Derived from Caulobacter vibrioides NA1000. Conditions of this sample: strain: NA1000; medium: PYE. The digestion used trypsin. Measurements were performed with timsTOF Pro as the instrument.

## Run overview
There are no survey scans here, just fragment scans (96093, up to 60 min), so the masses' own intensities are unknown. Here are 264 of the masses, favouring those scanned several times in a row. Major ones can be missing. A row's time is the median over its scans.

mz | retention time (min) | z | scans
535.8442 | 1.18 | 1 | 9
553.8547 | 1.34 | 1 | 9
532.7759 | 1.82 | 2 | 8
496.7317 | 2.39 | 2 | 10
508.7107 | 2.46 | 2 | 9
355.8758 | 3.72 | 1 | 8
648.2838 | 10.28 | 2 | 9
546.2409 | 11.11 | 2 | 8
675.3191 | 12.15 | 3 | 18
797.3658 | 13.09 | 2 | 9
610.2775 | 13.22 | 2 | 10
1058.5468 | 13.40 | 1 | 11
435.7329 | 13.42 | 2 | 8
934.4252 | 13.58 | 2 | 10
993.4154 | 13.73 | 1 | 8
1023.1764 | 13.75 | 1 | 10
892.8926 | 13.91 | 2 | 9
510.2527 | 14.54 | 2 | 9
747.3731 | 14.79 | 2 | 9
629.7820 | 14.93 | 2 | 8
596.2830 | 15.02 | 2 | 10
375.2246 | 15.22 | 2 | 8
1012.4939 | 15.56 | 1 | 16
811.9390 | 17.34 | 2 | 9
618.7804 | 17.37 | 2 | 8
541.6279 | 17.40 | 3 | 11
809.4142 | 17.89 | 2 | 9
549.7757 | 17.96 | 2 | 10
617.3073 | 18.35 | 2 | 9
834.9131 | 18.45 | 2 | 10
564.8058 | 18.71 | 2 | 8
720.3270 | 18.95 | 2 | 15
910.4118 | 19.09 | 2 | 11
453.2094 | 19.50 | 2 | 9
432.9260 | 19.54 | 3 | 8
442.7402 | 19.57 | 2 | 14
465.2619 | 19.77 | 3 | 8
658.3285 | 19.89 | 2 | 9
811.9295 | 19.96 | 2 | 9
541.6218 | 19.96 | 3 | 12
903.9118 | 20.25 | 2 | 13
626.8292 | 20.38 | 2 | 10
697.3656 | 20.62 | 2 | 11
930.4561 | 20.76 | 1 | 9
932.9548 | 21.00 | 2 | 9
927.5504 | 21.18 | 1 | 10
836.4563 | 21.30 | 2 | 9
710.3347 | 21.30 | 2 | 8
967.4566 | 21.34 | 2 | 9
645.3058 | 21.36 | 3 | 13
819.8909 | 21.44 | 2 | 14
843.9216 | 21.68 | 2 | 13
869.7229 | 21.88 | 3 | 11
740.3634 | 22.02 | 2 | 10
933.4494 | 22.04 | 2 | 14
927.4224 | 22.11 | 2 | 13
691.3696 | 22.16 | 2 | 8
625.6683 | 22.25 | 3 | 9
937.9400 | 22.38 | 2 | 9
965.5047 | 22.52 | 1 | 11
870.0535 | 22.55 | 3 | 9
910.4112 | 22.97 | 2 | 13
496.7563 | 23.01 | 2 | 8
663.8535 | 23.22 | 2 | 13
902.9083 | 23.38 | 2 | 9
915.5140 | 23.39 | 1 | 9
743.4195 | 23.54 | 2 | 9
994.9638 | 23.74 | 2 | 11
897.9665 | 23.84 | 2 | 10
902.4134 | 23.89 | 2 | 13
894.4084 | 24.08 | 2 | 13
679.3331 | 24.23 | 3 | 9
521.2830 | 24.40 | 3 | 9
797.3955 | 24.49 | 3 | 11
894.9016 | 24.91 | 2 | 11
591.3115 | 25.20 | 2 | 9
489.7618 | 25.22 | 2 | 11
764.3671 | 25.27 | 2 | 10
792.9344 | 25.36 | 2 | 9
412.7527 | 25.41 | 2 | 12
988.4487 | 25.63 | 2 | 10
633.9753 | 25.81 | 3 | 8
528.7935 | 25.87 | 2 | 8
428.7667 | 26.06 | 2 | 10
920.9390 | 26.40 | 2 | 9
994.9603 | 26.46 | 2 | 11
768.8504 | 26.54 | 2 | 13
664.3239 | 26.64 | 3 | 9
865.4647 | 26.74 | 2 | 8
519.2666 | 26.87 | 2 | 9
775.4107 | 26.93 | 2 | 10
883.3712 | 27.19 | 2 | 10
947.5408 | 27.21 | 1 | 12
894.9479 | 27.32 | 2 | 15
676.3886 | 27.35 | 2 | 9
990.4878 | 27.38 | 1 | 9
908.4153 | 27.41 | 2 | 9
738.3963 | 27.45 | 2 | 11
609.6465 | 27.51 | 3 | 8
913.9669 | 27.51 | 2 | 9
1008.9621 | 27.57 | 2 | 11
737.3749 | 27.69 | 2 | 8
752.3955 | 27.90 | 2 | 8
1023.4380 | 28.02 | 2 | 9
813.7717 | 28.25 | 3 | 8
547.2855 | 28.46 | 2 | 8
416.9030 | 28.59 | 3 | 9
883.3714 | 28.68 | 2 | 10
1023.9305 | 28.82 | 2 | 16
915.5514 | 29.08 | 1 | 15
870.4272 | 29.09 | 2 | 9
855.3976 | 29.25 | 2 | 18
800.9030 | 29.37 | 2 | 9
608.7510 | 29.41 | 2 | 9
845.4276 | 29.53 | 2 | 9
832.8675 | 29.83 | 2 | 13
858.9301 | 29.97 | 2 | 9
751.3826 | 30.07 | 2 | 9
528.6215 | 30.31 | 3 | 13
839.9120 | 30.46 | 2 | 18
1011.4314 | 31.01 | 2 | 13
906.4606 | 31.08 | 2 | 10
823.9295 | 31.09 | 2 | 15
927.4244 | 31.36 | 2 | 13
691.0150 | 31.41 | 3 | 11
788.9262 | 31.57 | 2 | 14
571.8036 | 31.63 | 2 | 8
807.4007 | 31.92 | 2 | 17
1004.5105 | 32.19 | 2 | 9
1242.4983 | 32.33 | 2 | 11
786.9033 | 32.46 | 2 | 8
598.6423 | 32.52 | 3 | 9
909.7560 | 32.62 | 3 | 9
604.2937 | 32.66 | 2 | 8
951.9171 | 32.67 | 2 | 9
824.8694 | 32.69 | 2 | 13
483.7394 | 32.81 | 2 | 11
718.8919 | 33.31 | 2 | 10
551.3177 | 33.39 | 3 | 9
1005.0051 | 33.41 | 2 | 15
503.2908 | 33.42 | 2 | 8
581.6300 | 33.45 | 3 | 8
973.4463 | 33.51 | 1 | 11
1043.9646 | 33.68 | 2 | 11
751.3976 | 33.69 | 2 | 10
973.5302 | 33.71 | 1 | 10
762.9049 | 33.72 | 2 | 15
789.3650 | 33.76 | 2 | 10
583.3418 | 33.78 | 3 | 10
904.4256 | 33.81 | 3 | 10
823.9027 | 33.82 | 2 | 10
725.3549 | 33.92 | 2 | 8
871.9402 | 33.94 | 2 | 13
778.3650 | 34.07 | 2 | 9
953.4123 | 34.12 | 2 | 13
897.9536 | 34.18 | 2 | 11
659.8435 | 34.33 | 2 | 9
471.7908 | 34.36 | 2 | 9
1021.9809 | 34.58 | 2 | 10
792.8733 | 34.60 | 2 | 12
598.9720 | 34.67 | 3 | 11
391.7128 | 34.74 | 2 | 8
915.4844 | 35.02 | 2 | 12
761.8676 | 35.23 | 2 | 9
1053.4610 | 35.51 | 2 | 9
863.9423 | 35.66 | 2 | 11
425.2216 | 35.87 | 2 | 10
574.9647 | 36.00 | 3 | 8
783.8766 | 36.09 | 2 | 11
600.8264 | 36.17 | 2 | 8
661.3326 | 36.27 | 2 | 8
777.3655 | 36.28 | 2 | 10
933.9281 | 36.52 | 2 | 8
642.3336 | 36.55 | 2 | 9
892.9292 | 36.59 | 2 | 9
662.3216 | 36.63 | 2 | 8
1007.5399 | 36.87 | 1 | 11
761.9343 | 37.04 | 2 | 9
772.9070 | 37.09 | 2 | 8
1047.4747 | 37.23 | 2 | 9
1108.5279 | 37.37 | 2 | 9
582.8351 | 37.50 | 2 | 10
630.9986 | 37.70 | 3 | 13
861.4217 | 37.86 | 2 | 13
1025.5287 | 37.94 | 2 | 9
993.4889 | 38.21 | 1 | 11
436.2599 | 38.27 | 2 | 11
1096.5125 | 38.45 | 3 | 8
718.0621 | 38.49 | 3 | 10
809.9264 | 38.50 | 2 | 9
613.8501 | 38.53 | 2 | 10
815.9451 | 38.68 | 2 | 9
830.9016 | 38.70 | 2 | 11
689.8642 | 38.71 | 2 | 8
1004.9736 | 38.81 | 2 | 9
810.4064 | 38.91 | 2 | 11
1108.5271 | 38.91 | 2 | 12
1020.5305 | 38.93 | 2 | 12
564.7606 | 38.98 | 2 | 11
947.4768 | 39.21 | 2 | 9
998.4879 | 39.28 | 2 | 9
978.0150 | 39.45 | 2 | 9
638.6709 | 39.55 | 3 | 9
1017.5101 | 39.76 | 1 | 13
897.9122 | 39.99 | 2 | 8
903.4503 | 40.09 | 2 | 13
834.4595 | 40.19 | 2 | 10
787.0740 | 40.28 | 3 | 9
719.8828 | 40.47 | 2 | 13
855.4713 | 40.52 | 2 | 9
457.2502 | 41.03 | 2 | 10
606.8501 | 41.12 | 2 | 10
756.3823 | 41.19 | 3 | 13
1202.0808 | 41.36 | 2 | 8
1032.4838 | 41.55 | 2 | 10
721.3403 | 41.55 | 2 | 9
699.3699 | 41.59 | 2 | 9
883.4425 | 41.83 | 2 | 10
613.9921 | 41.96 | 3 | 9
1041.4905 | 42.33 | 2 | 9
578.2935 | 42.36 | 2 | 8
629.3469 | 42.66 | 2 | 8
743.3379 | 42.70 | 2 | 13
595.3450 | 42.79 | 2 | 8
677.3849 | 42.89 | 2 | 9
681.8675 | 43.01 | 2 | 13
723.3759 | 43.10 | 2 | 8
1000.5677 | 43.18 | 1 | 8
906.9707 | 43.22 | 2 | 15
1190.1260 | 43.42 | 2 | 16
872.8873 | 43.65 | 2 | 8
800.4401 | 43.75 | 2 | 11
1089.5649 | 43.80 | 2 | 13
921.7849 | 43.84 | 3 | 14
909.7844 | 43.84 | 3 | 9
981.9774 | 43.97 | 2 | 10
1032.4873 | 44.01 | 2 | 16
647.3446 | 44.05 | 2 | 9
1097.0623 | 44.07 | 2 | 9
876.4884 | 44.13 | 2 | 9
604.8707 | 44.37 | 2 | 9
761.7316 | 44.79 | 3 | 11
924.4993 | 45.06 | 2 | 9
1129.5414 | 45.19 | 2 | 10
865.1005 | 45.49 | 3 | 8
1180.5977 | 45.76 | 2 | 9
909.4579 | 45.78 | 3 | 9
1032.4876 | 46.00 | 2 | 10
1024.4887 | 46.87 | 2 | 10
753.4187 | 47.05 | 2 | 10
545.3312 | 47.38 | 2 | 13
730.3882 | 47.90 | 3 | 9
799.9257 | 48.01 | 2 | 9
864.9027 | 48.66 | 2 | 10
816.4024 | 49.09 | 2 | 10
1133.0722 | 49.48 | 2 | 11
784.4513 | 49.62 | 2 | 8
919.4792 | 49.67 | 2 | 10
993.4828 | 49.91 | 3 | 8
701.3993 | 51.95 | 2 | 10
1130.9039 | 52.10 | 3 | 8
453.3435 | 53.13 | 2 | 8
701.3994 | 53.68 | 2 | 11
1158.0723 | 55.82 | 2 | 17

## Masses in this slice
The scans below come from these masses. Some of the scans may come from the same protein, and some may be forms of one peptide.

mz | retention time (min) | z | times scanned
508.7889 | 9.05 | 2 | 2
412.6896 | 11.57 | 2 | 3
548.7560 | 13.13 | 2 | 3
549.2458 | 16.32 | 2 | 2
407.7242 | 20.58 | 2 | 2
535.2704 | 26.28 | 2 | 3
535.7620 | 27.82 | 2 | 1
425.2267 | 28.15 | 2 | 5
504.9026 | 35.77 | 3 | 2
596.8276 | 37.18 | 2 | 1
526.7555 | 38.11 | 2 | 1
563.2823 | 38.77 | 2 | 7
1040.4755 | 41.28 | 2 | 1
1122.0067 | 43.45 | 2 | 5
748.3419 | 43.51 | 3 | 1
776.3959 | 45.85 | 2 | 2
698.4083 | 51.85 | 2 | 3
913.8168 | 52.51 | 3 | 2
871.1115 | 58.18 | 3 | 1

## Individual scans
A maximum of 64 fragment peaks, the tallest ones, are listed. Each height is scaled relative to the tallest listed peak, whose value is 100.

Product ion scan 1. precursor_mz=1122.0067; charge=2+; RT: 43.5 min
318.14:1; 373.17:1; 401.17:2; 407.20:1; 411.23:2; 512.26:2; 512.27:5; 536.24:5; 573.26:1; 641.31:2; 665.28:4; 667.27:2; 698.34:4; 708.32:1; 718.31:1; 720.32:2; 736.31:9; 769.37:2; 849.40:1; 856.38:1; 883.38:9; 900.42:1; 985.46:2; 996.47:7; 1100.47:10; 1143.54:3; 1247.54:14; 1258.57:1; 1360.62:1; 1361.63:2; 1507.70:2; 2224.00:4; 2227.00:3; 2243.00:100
Assignments: 2243.00 [precursor]; 1247.54 [y11]; 1100.47 [y10]; 736.31 [b7]; 883.38 [b8]; 996.47 [b9]; 536.24 [b5]; 512.27 [y4]; 665.28 [b6]; 698.34 [y6]; 1143.54 [b10]; 769.37 [y7]; 985.46 [y9]; 641.31 [y5]; 411.23 [y3]; 401.17 [internal AAEE]; 1507.70 [y13]; 708.32 [a7]; 373.17 [internal TAAE]; 1258.57 [b11]; 718.31 [b7-H2O]; 1360.62 [y12]; 318.14 [b3-H2O]
Suggested sequence: YTAAEEAFLFDSEAGETTYK - confident
From: TonB-dependent outer membrane receptor (CCNA_01155, A0A0H3C8S1)

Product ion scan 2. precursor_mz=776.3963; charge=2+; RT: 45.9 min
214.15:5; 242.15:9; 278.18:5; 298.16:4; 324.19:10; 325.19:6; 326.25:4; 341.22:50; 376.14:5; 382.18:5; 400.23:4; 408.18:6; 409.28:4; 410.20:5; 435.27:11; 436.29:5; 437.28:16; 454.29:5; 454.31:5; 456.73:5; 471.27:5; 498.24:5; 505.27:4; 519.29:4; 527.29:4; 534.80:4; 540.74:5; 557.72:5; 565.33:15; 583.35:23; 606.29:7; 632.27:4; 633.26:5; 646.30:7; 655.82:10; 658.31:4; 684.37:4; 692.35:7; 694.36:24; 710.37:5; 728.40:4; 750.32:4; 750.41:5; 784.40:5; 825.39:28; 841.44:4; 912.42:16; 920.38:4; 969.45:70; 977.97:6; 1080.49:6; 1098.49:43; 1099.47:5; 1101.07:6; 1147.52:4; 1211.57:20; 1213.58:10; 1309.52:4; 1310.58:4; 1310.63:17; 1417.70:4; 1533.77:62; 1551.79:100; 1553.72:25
Assignments: 1551.79 [precursor]; 969.45 [y9]; 341.22 [b3]; 1098.49 [y10]; 825.39 [y7]; 694.36 [y6]; 583.35 [b5]; 1211.57 [y11]; 1310.63 [y12]; 437.28 [b4-NH3]; 912.42 [y8]; 565.33 [b5-H2O]; 435.27 [y3]; 1213.58 [b12-NH3]; 324.19 [b3-NH3]; 655.82 [y12++]; 242.15 [b2]; 606.29 [y11++]; 1080.49 [y10-H2O]; 436.29 [b4-H2O]; 540.74 [y10-H2O++]; 710.37 [b7-NH3]; 454.31 [b4]; 214.15 [a2]
Suggested sequence: QLVLEGSMSGDLFR - possible; else QLVIEGSMSGDLFR - possible
These differ only by I and L, which have the same mass.
From: TonB-dependent outer membrane receptor (CCNA_01155, A0A0H3C8S1)

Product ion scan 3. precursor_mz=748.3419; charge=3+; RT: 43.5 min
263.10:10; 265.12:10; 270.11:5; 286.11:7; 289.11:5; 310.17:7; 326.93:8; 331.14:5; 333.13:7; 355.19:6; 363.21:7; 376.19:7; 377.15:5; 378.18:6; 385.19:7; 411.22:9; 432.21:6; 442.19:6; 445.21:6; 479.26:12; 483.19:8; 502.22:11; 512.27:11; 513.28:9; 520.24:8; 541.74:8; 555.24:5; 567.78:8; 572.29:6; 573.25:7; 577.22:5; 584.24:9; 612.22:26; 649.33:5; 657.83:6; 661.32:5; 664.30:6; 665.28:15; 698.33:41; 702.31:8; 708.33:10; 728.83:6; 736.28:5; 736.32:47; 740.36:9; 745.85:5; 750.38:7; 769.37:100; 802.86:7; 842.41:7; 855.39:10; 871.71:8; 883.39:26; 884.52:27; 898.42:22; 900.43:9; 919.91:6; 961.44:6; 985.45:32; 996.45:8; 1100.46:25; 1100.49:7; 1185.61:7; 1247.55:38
The same neutral mass as scan 1, at another charge and at about the same time. Shared peaks include that scan's b9, y3, y4, y6, y7, y9, y10 and y11.
Assignments: 769.37 [y7]; 736.32 [b7]; 698.33 [y6]; 1247.55 [y11]; 985.45 [y9]; 883.39 [b8]; 1100.46 [y10]; 898.42 [y8]; 665.28 [b6]; 512.27 [y4]; 263.10 [internal FD]; 855.39 [a8]; 265.12 [b2]; 411.22 [y3]; 996.45 [b9]; 541.74 [y10-H2O++]; 310.17 [y2]; 385.19 [y7++]; 376.19 [y7-H2O++]
Suggested sequence: YTAAEEAFLFDSEAGETTYK - confident
From: TonB-dependent outer membrane receptor (CCNA_01155, A0A0H3C8S1)

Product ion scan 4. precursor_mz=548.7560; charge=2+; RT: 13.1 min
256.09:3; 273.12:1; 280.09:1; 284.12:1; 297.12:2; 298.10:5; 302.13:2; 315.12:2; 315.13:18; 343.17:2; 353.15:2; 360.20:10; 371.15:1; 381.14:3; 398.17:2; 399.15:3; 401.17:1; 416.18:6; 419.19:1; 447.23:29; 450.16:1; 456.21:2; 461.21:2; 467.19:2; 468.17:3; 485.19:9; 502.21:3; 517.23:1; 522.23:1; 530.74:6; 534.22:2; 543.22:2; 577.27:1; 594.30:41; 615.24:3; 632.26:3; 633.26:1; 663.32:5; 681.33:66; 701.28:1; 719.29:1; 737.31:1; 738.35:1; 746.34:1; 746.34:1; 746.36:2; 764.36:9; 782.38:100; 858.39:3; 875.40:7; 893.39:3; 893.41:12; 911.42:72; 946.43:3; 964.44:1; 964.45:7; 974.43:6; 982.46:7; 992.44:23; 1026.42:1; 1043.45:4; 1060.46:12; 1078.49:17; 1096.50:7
Assignments: 782.38 [y7]; 911.42 [y8]; 681.33 [y6]; 594.30 [y5]; 447.23 [y4]; 315.13 [b3]; 893.41 [y8-H2O]; 360.20 [y3]; 764.36 [y7-H2O]; 982.46 [y9]; 1096.50 [precursor]; 964.45 [y9-H2O]; 416.18 [b4]; 663.32 [y6-H2O]; 298.10 [b3-NH3]; 399.15 [b4-NH3]; 632.26 [b6-H2O]; 398.17 [b4-H2O]; 297.12 [b3-H2O]; 456.21 [y8++]; 302.13 [internal AET]; 343.17 [y3-NH3]; 737.31 [b7]; 633.26 [b6-NH3]; 577.27 [y5-NH3]; 284.12 [internal AET-H2O]
Suggested sequence: NAETSFSGQR - confident
From: TonB-dependent outer membrane receptor (CCNA_01155, A0A0H3C8S1)

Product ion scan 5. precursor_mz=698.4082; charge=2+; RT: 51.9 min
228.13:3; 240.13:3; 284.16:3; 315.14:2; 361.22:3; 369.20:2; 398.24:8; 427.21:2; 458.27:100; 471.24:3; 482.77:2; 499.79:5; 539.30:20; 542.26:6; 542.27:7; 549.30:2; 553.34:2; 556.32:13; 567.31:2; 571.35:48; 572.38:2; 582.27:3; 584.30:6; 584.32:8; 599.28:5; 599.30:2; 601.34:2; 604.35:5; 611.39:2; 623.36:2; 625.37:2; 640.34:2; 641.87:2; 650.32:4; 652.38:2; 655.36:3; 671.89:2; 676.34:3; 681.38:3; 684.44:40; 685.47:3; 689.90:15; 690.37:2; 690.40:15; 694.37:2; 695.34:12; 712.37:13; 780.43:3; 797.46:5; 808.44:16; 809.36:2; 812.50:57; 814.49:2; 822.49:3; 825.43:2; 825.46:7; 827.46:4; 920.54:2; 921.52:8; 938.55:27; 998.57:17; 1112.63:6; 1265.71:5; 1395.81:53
Assignments: 458.27 [y4]; 812.50 [y7]; 1395.81 [precursor]; 571.35 [y5]; 684.44 [y6]; 938.55 [b8]; 998.57 [y8]; 808.44 [b7-NH3]; 690.40 [precursor-NH3++ M+1]; 689.90 [precursor-NH3++]; 712.37 [b6]; 695.34 [b6-NH3]; 584.32 [b5]; 398.24 [b4]; 921.52 [b8-NH3]; 542.27 [internal LNWQ]; 825.46 [b7]; 1112.63 [y9]; 1265.71 [y11-NH3]; 499.79 [y8++]; 797.46 [a7]; 604.35 [y10-H2O++]; 471.24 [internal GLNW]; 361.22 [y3]; 284.16 [internal PSV]; 641.87 [y11++]; 920.54 [b8-H2O]; 315.14 [internal WQ]; 694.37 [b6-H2O]; 553.34 [y5-H2O]
Suggested sequence: LGLNWQIIPSVR - possible; else IGLNWQIIPSVR - possible
These differ only by I and L, which have the same mass.
From: TonB-dependent outer membrane receptor (CCNA_01155, A0A0H3C8S1)

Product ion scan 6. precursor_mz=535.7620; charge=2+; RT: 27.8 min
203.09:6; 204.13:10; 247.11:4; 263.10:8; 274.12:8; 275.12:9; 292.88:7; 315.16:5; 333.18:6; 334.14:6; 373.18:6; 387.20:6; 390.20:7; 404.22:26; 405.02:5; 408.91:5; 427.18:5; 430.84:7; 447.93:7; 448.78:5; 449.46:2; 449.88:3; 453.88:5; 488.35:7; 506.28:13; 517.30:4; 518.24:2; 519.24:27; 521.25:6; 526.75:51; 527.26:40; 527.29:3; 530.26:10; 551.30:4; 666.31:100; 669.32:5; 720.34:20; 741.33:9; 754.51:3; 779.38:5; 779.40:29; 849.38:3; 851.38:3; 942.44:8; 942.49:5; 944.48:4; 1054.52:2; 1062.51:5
Assignments: 666.31 [y6]; 526.75 [precursor-H2O++]; 779.40 [y7]; 519.24 [y5]; 404.22 [y4]; 720.34 [b6-H2O]; 204.13 [y2]; 274.12 [b2-H2O]; 942.44 [y8]; 263.10 [internal FD]; 390.20 [y7++]; 333.18 [y3]; 387.20 [b3-H2O]; 849.38 [b7-H2O]
Suggested sequence: QYIFDAQ[Deamidated]GK - confident
From: TonB-dependent outer membrane receptor (CCNA_01155, A0A0H3C8S1)

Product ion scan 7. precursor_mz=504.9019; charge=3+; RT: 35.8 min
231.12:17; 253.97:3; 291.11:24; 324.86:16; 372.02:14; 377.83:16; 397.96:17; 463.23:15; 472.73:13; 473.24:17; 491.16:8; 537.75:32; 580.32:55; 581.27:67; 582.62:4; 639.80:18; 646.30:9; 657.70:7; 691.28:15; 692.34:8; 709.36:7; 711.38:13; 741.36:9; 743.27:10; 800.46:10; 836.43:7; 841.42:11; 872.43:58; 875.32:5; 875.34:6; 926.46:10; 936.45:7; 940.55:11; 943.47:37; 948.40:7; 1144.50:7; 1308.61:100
Assignments: 1308.61 [y10]; 581.27 [y9++]; 872.43 [y6]; 580.32 [y4]; 943.47 [y7]; 537.75 [y8++]; 463.23 [y7-H2O++]; 646.30 [y10-NH3++]; 692.34 [y5-NH3]; 709.36 [y5]; 1144.50 [y9-NH3]
Suggested sequence: GFFSMAYEYNKR - confident
From: TonB-dependent outer membrane receptor (CCNA_01155, A0A0H3C8S1)

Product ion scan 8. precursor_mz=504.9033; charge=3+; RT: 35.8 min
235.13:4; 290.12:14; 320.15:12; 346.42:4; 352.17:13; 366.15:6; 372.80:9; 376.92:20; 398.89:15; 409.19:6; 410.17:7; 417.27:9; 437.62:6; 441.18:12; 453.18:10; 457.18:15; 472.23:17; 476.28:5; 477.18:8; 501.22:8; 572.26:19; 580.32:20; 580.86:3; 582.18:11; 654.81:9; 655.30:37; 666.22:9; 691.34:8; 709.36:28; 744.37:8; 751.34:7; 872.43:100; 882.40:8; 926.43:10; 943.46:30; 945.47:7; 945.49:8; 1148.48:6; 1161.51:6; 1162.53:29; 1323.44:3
Same precursor as scan 7 and at about the same time. Shared peaks include that scan's y4, y5, y6 and y7.
Assignments: 872.43 [y6]; 943.46 [y7]; 709.36 [y5]; 580.32 [y4]; 572.26 [y9-H2O++]; 472.23 [y7++]; 290.12 [internal SMA]; 352.17 [b3]; 926.43 [y7-NH3]; 654.81 [y10++]; 417.27 [y3]
Suggested sequence: GFFSMAYEYNKR - confident
From: TonB-dependent outer membrane receptor (CCNA_01155, A0A0H3C8S1)

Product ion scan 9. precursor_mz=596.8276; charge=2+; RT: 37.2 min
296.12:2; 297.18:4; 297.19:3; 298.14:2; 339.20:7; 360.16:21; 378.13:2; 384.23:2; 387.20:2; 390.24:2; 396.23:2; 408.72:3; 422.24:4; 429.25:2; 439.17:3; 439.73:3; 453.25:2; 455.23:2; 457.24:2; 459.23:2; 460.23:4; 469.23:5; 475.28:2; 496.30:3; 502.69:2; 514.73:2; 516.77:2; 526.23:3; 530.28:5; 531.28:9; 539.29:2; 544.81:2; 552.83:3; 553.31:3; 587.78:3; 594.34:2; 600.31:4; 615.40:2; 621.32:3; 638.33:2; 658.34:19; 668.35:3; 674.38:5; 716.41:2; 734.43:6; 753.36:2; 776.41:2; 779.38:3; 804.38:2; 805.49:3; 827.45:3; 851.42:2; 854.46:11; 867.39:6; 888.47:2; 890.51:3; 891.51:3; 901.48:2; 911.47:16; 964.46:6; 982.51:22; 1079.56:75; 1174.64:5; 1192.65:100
Assignments: 1192.65 [precursor]; 1079.56 [y12]; 982.51 [y11]; 360.16 [y3]; 658.34 [y7]; 911.47 [y10]; 854.46 [y9]; 339.20 [b4]; 734.43 [b9]; 530.28 [y5]; 422.24 [internal PAGPV]; 891.51 [b11 M+1]; 890.51 [b11]; 459.23 [y4]; 716.41 [b9-H2O]
Suggested sequence: LPAGPVGAAVGFH - confident
From: TonB-dependent outer membrane receptor (CCNA_01155, A0A0H3C8S1)

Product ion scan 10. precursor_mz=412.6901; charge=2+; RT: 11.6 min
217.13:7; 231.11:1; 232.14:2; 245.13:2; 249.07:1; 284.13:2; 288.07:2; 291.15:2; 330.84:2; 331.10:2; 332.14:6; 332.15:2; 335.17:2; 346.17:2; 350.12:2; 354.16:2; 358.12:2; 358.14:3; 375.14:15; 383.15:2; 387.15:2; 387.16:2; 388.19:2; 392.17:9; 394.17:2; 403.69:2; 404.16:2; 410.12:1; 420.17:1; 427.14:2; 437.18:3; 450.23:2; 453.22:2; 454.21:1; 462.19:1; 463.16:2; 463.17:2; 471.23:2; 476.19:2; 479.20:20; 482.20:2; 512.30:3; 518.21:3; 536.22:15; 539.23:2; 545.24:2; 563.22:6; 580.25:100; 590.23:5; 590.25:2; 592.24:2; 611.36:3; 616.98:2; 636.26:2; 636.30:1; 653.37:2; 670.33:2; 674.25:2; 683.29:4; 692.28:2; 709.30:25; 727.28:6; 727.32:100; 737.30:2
Assignments: 580.25 [y5]; 727.32 [y6]; 709.30 [y6-H2O]; 479.20 [y4]; 375.14 [y3-NH3]; 392.17 [y3]; 217.13 [a2]; 563.22 [y5-NH3]; 346.17 [b3]; 232.14 [y2]; 245.13 [b2]; 403.69 [precursor-H2O++]
Suggested sequence: PFTSC[Carbamidomethyl]GR - confident
From: TonB-dependent outer membrane receptor (CCNA_01155, A0A0H3C8S1)

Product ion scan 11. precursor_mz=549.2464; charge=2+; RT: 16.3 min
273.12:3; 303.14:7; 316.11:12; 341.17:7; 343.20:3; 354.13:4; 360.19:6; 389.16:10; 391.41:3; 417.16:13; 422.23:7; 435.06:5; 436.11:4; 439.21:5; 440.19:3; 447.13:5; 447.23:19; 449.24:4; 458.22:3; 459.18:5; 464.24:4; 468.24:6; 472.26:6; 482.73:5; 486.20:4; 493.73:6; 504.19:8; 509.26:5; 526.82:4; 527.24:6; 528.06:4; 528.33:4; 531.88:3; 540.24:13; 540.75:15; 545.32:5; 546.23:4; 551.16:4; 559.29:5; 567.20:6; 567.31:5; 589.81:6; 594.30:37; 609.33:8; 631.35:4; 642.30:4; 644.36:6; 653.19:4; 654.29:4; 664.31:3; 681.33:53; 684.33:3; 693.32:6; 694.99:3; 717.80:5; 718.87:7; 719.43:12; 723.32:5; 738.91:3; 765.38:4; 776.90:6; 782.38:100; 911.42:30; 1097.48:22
Against scan 4, the neutral mass is about 0.98 Da heavier. The peaks in common include scan 4's y3, y4, y5, y6, y7 and y8. Shifted by that mass: scan 4's b3 to 316.11, b4 to 417.16.
Assignments: 782.38 [y7]; 681.33 [y6]; 594.30 [y5]; 911.42 [y8]; 1097.48 [precursor]; 447.23 [y4]; 540.24 [precursor-H2O++]; 417.16 [b4]; 316.11 [b3]; 389.16 [a4]; 504.19 [b5]; 341.17 [y6++]; 360.19 [y3]; 482.73 [y9-H2O++]; 273.12 [internal SGQ]
Suggested sequence: N[Deamidated]AETSFSGQR - confident
From: TonB-dependent outer membrane receptor (CCNA_01155, A0A0H3C8S1)

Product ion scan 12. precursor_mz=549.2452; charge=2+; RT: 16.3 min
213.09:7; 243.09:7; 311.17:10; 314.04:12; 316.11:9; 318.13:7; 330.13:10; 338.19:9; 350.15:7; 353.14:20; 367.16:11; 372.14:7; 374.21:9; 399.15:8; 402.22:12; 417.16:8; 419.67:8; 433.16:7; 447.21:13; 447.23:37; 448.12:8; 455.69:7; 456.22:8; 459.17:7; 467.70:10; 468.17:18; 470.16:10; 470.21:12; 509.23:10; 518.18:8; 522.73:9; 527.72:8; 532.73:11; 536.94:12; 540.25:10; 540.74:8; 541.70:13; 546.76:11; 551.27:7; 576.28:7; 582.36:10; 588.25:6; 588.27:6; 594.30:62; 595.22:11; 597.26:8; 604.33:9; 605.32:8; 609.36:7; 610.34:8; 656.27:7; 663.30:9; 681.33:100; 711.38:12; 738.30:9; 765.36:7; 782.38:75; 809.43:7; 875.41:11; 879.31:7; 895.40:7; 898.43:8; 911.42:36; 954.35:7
The same precursor as scan 11 and at about the same time. Recurring here: that scan's b3, b4, y4, y5, y6, y7 and y8.
Assignments: 681.33 [y6]; 782.38 [y7]; 594.30 [y5]; 447.23 [y4]; 911.42 [y8]; 447.21 [y8-H2O++]; 540.25 [precursor-H2O++]; 316.11 [b3]; 738.30 [b7]; 456.22 [y8++]; 417.16 [b4]; 399.15 [b4-H2O]; 576.28 [y5-H2O]; 765.36 [y7-NH3]; 318.13 [internal ETS]
Suggested sequence: N[Deamidated]AETSFSGQR - confident
From: TonB-dependent outer membrane receptor (CCNA_01155, A0A0H3C8S1)

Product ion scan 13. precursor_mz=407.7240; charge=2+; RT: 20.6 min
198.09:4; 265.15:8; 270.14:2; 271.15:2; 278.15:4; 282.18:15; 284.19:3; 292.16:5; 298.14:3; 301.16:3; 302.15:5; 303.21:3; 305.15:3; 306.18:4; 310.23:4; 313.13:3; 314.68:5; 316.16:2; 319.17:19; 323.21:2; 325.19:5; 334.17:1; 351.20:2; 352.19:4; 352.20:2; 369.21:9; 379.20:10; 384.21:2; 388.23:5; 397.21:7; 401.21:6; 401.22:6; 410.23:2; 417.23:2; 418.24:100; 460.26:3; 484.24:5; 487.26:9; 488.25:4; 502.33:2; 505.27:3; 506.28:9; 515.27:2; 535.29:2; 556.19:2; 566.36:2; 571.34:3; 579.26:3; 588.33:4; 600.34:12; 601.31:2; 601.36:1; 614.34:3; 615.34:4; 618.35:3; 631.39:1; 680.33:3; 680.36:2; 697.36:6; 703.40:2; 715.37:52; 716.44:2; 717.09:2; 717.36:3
Assignments: none made
Suggested sequence: no peptide assigned

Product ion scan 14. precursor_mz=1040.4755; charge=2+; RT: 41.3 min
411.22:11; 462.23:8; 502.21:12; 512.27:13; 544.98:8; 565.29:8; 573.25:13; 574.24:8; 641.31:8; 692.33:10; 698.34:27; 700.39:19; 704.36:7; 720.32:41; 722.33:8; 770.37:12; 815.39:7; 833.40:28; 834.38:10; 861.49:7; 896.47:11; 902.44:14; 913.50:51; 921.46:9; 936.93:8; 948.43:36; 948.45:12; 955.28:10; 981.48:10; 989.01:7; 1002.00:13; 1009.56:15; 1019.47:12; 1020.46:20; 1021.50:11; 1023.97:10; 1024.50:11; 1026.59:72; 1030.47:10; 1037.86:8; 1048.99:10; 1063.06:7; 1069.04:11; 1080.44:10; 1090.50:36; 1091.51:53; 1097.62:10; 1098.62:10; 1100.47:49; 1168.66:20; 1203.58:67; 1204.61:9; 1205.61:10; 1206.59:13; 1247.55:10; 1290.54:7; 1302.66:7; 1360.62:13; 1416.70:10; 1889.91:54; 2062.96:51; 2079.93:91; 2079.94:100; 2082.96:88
Relative to scan 1, this peptide measures about 163.06 Da lighter. The peaks in common include that scan's y3, y4, y5, y6, y10, y11 and y12. Shifted by that mass: scan 1's b6 to 502.21 (b5 here), b7 to 573.25 (b6 here), b8 to 720.32 (b7 here), b9 to 833.40 (b8 here).
Assignments: 2079.94 [precursor]; 1100.47 [y10]; 720.32 [b7]; 833.40 [b8]; 698.34 [y6]; 512.27 [y4]; 1360.62 [y12]; 573.25 [b6]; 502.21 [b5]; 411.22 [y3]; 1247.55 [y11]; 641.31 [y5]; 815.39 [b8-H2O]
Suggested sequence: TAAEEAFLFDSEAGETTYK - confident
From: TonB-dependent outer membrane receptor (CCNA_01155, A0A0H3C8S1)

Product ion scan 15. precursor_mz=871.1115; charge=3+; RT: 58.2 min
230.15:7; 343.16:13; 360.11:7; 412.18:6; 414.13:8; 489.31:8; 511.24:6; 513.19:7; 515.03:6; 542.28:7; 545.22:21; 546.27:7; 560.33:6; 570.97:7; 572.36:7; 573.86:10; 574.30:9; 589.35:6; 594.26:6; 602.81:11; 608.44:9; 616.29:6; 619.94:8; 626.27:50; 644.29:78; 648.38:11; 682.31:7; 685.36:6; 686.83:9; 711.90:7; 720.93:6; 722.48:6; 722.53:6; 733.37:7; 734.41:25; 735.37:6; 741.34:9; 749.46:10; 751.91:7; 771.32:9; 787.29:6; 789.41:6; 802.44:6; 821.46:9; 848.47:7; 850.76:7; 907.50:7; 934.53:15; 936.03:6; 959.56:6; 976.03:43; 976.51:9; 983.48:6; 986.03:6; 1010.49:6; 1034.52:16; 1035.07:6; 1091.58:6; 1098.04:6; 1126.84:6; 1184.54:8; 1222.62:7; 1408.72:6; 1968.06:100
Assignments: 1968.06 [y20]; 644.29 [b6]; 626.27 [b6-H2O]; 976.03 [y20-NH3++]; 734.41 [y8]; 545.22 [b5]; 1034.52 [y10]; 343.16 [internal IND]; 574.30 [y11++]; 741.34 [b7]; 489.31 [y5]; 1222.62 [b12]; 230.15 [y2-H2O]; 907.50 [y18++]; 751.91 [y15++]; 802.44 [y16++]; 412.18 [b4-H2O]; 1091.58 [y22++]; 616.29 [a6]
Suggested sequence: DSINDVPGPITLAGNIWNSSAAGITK - probable
From: TonB-dependent outer membrane receptor (CCNA_01155, A0A0H3C8S1)

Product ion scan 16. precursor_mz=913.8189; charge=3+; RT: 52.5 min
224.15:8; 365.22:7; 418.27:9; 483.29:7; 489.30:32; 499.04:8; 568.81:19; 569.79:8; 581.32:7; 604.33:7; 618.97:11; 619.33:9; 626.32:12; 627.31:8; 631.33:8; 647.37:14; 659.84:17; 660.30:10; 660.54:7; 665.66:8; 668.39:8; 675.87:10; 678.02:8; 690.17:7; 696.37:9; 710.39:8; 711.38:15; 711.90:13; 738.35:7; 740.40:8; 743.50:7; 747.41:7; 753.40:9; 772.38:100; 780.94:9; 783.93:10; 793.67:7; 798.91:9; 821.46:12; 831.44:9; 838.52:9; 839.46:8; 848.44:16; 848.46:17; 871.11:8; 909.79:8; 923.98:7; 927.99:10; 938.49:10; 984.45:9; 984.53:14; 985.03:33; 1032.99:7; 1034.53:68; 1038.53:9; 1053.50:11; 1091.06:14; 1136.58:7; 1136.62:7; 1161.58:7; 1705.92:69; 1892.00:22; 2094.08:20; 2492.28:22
Assignments: 772.38 [b7]; 1705.92 [b17]; 1034.53 [y10]; 489.30 [y5]; 1892.00 [b18]; 2492.28 [b25]; 568.81 [b11++]; 659.84 [y13++]; 848.44 [y9]; 711.38 [b14++]; 647.37 [y7]; 984.53 [y20++]; 675.87 [b13++]; 619.33 [b12++]; 418.27 [y4]; 1038.53 [b20-NH3++]; 631.33 [y12++]; 365.22 [internal PGPI]; 1136.58 [b11]; 1161.58 [b23++]
Suggested sequence: KDSINDVPGPITLAGNIWNSSAAGITK - probable
From: TonB-dependent outer membrane receptor (CCNA_01155, A0A0H3C8S1)

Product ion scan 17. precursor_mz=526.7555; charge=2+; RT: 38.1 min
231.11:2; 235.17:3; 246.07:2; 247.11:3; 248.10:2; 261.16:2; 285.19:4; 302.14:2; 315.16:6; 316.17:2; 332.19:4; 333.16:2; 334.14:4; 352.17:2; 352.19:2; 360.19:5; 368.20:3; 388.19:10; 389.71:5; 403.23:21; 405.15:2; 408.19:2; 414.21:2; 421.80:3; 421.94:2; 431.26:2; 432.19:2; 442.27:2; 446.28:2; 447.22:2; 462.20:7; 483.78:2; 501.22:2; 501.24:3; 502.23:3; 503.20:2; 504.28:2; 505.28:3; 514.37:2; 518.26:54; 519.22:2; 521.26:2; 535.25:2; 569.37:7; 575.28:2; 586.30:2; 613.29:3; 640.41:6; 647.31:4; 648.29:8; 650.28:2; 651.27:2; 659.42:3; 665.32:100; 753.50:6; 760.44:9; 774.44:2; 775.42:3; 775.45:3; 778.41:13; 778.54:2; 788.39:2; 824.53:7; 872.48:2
Assignments: 665.32 [y6]; 518.26 [y5]; 403.23 [y4]; 778.41 [y7]; 388.19 [b3]; 648.29 [y6-NH3]; 462.20 [internal FDAQ]; 315.16 [y3-NH3]; 389.71 [y7++]; 360.19 [a3]; 332.19 [y3]; 647.31 [y6-H2O]; 334.14 [internal FDA]; 501.24 [y5-NH3]; 247.11 [a2]; 261.16 [internal IF]; 535.25 [b4]; 333.16 [y6++]; 447.22 [internal IFDA]; 650.28 [b5]
Suggested sequence: [Gln->pyro-Glu]-QYIFDAQGK - confident
From: TonB-dependent outer membrane receptor (CCNA_01155, A0A0H3C8S1)

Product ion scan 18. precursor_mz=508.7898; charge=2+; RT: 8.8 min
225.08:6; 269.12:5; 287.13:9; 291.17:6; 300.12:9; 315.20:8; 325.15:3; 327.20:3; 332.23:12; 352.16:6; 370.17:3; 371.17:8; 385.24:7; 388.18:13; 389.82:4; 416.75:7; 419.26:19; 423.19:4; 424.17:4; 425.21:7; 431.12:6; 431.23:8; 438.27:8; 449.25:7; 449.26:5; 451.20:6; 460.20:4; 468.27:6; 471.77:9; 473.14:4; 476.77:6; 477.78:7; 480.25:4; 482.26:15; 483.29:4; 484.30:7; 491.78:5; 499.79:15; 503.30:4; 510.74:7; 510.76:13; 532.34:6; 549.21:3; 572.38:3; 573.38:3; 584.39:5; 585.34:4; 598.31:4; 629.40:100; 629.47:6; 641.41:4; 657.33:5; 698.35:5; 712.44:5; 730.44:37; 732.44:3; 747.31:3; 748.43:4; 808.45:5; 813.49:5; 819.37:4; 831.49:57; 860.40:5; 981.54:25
Assignments: 629.40 [y5]; 831.49 [y7]; 730.44 [y6]; 419.26 [y3]; 499.79 [precursor-H2O++]; 388.18 [b4]; 332.23 [y2]; 471.77 [y8-NH3++]; 287.13 [b3]; 315.20 [y5++]; 532.34 [y4]; 269.12 [b3-H2O]; 712.44 [y6-H2O]; 813.49 [y7-H2O]; 598.31 [b6]; 483.29 [internal PISK[Carbamidomethyl]]; 370.17 [b4-H2O]
Suggested sequence: GQTTPISK[Carbamidomethyl]K - likely
From: TonB-dependent outer membrane receptor (CCNA_01155, A0A0H3C8S1), if the peptide is right

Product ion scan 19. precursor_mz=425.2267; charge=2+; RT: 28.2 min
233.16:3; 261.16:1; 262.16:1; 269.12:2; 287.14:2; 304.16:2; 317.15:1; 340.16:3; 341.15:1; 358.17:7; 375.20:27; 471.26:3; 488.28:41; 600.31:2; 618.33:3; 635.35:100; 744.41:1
Assignments: 635.35 [y5]; 488.28 [y4]; 375.20 [y3]; 358.17 [y3-NH3]; 618.33 [y5-NH3]; 471.26 [y4-NH3]; 287.14 [y2-NH3]; 304.16 [y2]; 261.16 [internal FL]
Suggested sequence: DVFLAER - confident
From: TonB-dependent outer membrane receptor (CCNA_01155, A0A0H3C8S1)

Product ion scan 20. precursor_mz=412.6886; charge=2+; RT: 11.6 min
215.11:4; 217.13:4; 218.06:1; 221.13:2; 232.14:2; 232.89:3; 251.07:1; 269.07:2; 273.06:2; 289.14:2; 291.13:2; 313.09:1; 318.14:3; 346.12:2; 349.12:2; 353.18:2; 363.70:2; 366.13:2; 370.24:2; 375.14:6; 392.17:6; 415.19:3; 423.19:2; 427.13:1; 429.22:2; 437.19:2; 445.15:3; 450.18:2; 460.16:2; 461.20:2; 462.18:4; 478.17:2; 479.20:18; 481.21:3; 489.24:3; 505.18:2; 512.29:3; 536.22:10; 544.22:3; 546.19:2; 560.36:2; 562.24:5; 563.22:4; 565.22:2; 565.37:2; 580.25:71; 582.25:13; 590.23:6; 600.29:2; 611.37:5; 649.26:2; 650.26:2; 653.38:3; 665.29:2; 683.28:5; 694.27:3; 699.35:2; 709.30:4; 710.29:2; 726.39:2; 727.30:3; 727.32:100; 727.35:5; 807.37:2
Same precursor as scan 10 and at about the same time. Shared peaks include that scan's y2, y3, y4, y5 and y6.
Assignments: 727.32 [y6]; 580.25 [y5]; 479.20 [y4]; 375.14 [y3-NH3]; 392.17 [y3]; 562.24 [y5-H2O]; 709.30 [y6-H2O]; 217.13 [a2]; 563.22 [y5-NH3]; 215.11 [y2-NH3]; 462.18 [y4-NH3]; 415.19 [b4-H2O]; 710.29 [y6-NH3]; 650.26 [b6]; 461.20 [y4-H2O]; 349.12 [internal TSC[Carbamidomethyl]]; 232.14 [y2]; 218.06 [internal C[Carbamidomethyl]G]
Suggested sequence: PFTSC[Carbamidomethyl]GR - confident
From: TonB-dependent outer membrane receptor (CCNA_01155, A0A0H3C8S1)

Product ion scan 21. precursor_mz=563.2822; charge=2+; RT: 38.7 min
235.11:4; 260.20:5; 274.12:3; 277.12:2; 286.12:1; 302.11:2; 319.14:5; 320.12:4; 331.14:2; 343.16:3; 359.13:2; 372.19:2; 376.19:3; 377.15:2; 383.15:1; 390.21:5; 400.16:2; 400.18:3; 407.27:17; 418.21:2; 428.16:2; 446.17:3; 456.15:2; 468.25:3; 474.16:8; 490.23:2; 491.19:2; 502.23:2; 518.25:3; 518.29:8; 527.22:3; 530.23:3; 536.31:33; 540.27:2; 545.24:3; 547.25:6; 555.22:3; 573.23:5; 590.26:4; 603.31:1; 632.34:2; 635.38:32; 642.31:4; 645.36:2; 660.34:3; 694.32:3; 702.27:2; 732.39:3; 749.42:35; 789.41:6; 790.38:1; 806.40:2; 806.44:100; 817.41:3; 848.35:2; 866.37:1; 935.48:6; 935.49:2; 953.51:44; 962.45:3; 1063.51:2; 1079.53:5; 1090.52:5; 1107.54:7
Assignments: 806.44 [y7]; 953.51 [y8]; 749.42 [y6]; 536.31 [y4]; 635.38 [y5]; 407.27 [y3]; 474.16 [b5-NH3]; 518.29 [y4-H2O]; 789.41 [y7-NH3]; 573.23 [b6-NH3]; 319.14 [internal FGN]; 260.20 [y2]; 320.12 [b3]; 590.26 [b6]; 376.19 [internal VEF]; 732.39 [y6-NH3]; 400.18 [internal GNVE]; 343.16 [internal NVE]; 302.11 [b3-H2O]; 359.13 [b4-H2O]; 490.23 [internal NVEF]; 491.19 [b5]; 377.15 [b4]; 277.12 [internal EF]; 418.21 [internal FGNV]; 848.35 [b8-H2O]; 702.27 [b7-NH3]; 866.37 [b8]
Suggested sequence: GDFGNVEFLK - confident
From: TonB-dependent outer membrane receptor (CCNA_01155, A0A0H3C8S1)

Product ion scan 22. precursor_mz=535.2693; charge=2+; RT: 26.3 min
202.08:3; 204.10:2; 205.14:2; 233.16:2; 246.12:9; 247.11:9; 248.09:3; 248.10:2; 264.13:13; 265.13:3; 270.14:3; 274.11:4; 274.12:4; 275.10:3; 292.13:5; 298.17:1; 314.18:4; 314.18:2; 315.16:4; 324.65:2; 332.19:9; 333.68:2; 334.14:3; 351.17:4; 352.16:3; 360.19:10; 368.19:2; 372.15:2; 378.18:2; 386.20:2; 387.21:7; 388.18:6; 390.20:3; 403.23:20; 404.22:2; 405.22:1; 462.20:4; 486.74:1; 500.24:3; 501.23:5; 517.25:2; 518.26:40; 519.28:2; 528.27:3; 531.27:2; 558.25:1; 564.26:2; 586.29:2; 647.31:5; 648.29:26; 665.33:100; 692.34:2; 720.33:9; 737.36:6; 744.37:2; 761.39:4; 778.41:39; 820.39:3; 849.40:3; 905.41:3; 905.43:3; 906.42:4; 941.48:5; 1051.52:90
Against scan 6, the neutral mass is about 0.99 Da lighter. Moved by the same mass: that scan's y3 to 332.19, y4 to 403.23, y5 to 518.26, y6 to 665.33, y7 to 778.41.
Assignments: 665.33 [y6]; 518.26 [y5]; 778.41 [y7]; 648.29 [y6-NH3]; 403.23 [y4]; 264.13 [a2]; 332.19 [y3]; 720.33 [b6-H2O]; 387.21 [b3-H2O]; 388.18 [b3-NH3]; 647.31 [y6-H2O]; 941.48 [y8]; 501.23 [y5-NH3]; 292.13 [b2]; 274.12 [b2-H2O]; 462.20 [internal FDAQ]; 315.16 [y3-NH3]; 761.39 [y7-NH3]; 275.10 [b2-NH3]; 905.41 [b8-H2O]; 500.24 [y5-H2O]; 334.14 [internal FDA]; 314.18 [y3-H2O]; 324.65 [y6-NH3++]; 372.15 [internal DAQG]; 386.20 [y4-NH3]; 405.22 [b3]
Suggested sequence: QYIFDAQGK - confident
From: TonB-dependent outer membrane receptor (CCNA_01155, A0A0H3C8S1)

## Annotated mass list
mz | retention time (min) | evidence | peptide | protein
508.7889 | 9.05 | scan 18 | GQTTPISK[Carbamidomethyl]K (uncertain) | TonB-dependent outer membrane receptor (A0A0H3C8S1), if the peptide is right
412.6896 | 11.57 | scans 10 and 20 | PFTSC[Carbamidomethyl]GR | TonB-dependent outer membrane receptor (A0A0H3C8S1)
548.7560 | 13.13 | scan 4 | NAETSFSGQR | TonB-dependent outer membrane receptor (A0A0H3C8S1)
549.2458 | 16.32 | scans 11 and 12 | N[Deamidated]AETSFSGQR | TonB-dependent outer membrane receptor (A0A0H3C8S1)
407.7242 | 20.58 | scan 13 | no label | -
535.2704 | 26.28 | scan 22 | QYIFDAQGK | TonB-dependent outer membrane receptor (A0A0H3C8S1)
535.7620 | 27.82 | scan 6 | QYIFDAQ[Deamidated]GK | TonB-dependent outer membrane receptor (A0A0H3C8S1)
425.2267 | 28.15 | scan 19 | DVFLAER | TonB-dependent outer membrane receptor (A0A0H3C8S1)
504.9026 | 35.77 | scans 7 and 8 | GFFSMAYEYNKR | TonB-dependent outer membrane receptor (A0A0H3C8S1)
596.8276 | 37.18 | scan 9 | LPAGPVGAAVGFH | TonB-dependent outer membrane receptor (A0A0H3C8S1)
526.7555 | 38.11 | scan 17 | [Gln->pyro-Glu]-QYIFDAQGK | TonB-dependent outer membrane receptor (A0A0H3C8S1)
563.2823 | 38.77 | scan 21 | GDFGNVEFLK | TonB-dependent outer membrane receptor (A0A0H3C8S1)
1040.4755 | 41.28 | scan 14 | TAAEEAFLFDSEAGETTYK | TonB-dependent outer membrane receptor (A0A0H3C8S1)
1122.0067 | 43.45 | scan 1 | YTAAEEAFLFDSEAGETTYK | TonB-dependent outer membrane receptor (A0A0H3C8S1)
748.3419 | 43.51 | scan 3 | YTAAEEAFLFDSEAGETTYK | TonB-dependent outer membrane receptor (A0A0H3C8S1)
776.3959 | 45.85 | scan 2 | QLVLEGSMSGDLFR (I or L uncertain) | TonB-dependent outer membrane receptor (A0A0H3C8S1)
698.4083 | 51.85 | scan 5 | LGLNWQIIPSVR (I or L uncertain) | TonB-dependent outer membrane receptor (A0A0H3C8S1)
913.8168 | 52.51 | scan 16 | KDSINDVPGPITLAGNIWNSSAAGITK | TonB-dependent outer membrane receptor (A0A0H3C8S1)
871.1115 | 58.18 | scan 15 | DSINDVPGPITLAGNIWNSSAAGITK | TonB-dependent outer membrane receptor (A0A0H3C8S1)

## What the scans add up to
- Scans 1, 2, 3, 4, 5, 6, 7, 8, 9, 10, 11, 12, 14, 15, 16, 17, 19, 20, 21 and 22: 13 peptides of TonB-dependent outer membrane receptor (CCNA_01155, A0A0H3C8S1). These scans cover residues 217-228, 237-252, 437-446, 510-556, 559-585, 604-610, 633-644 and 664-673 of its 977 residues. Scan 18 may belong here too.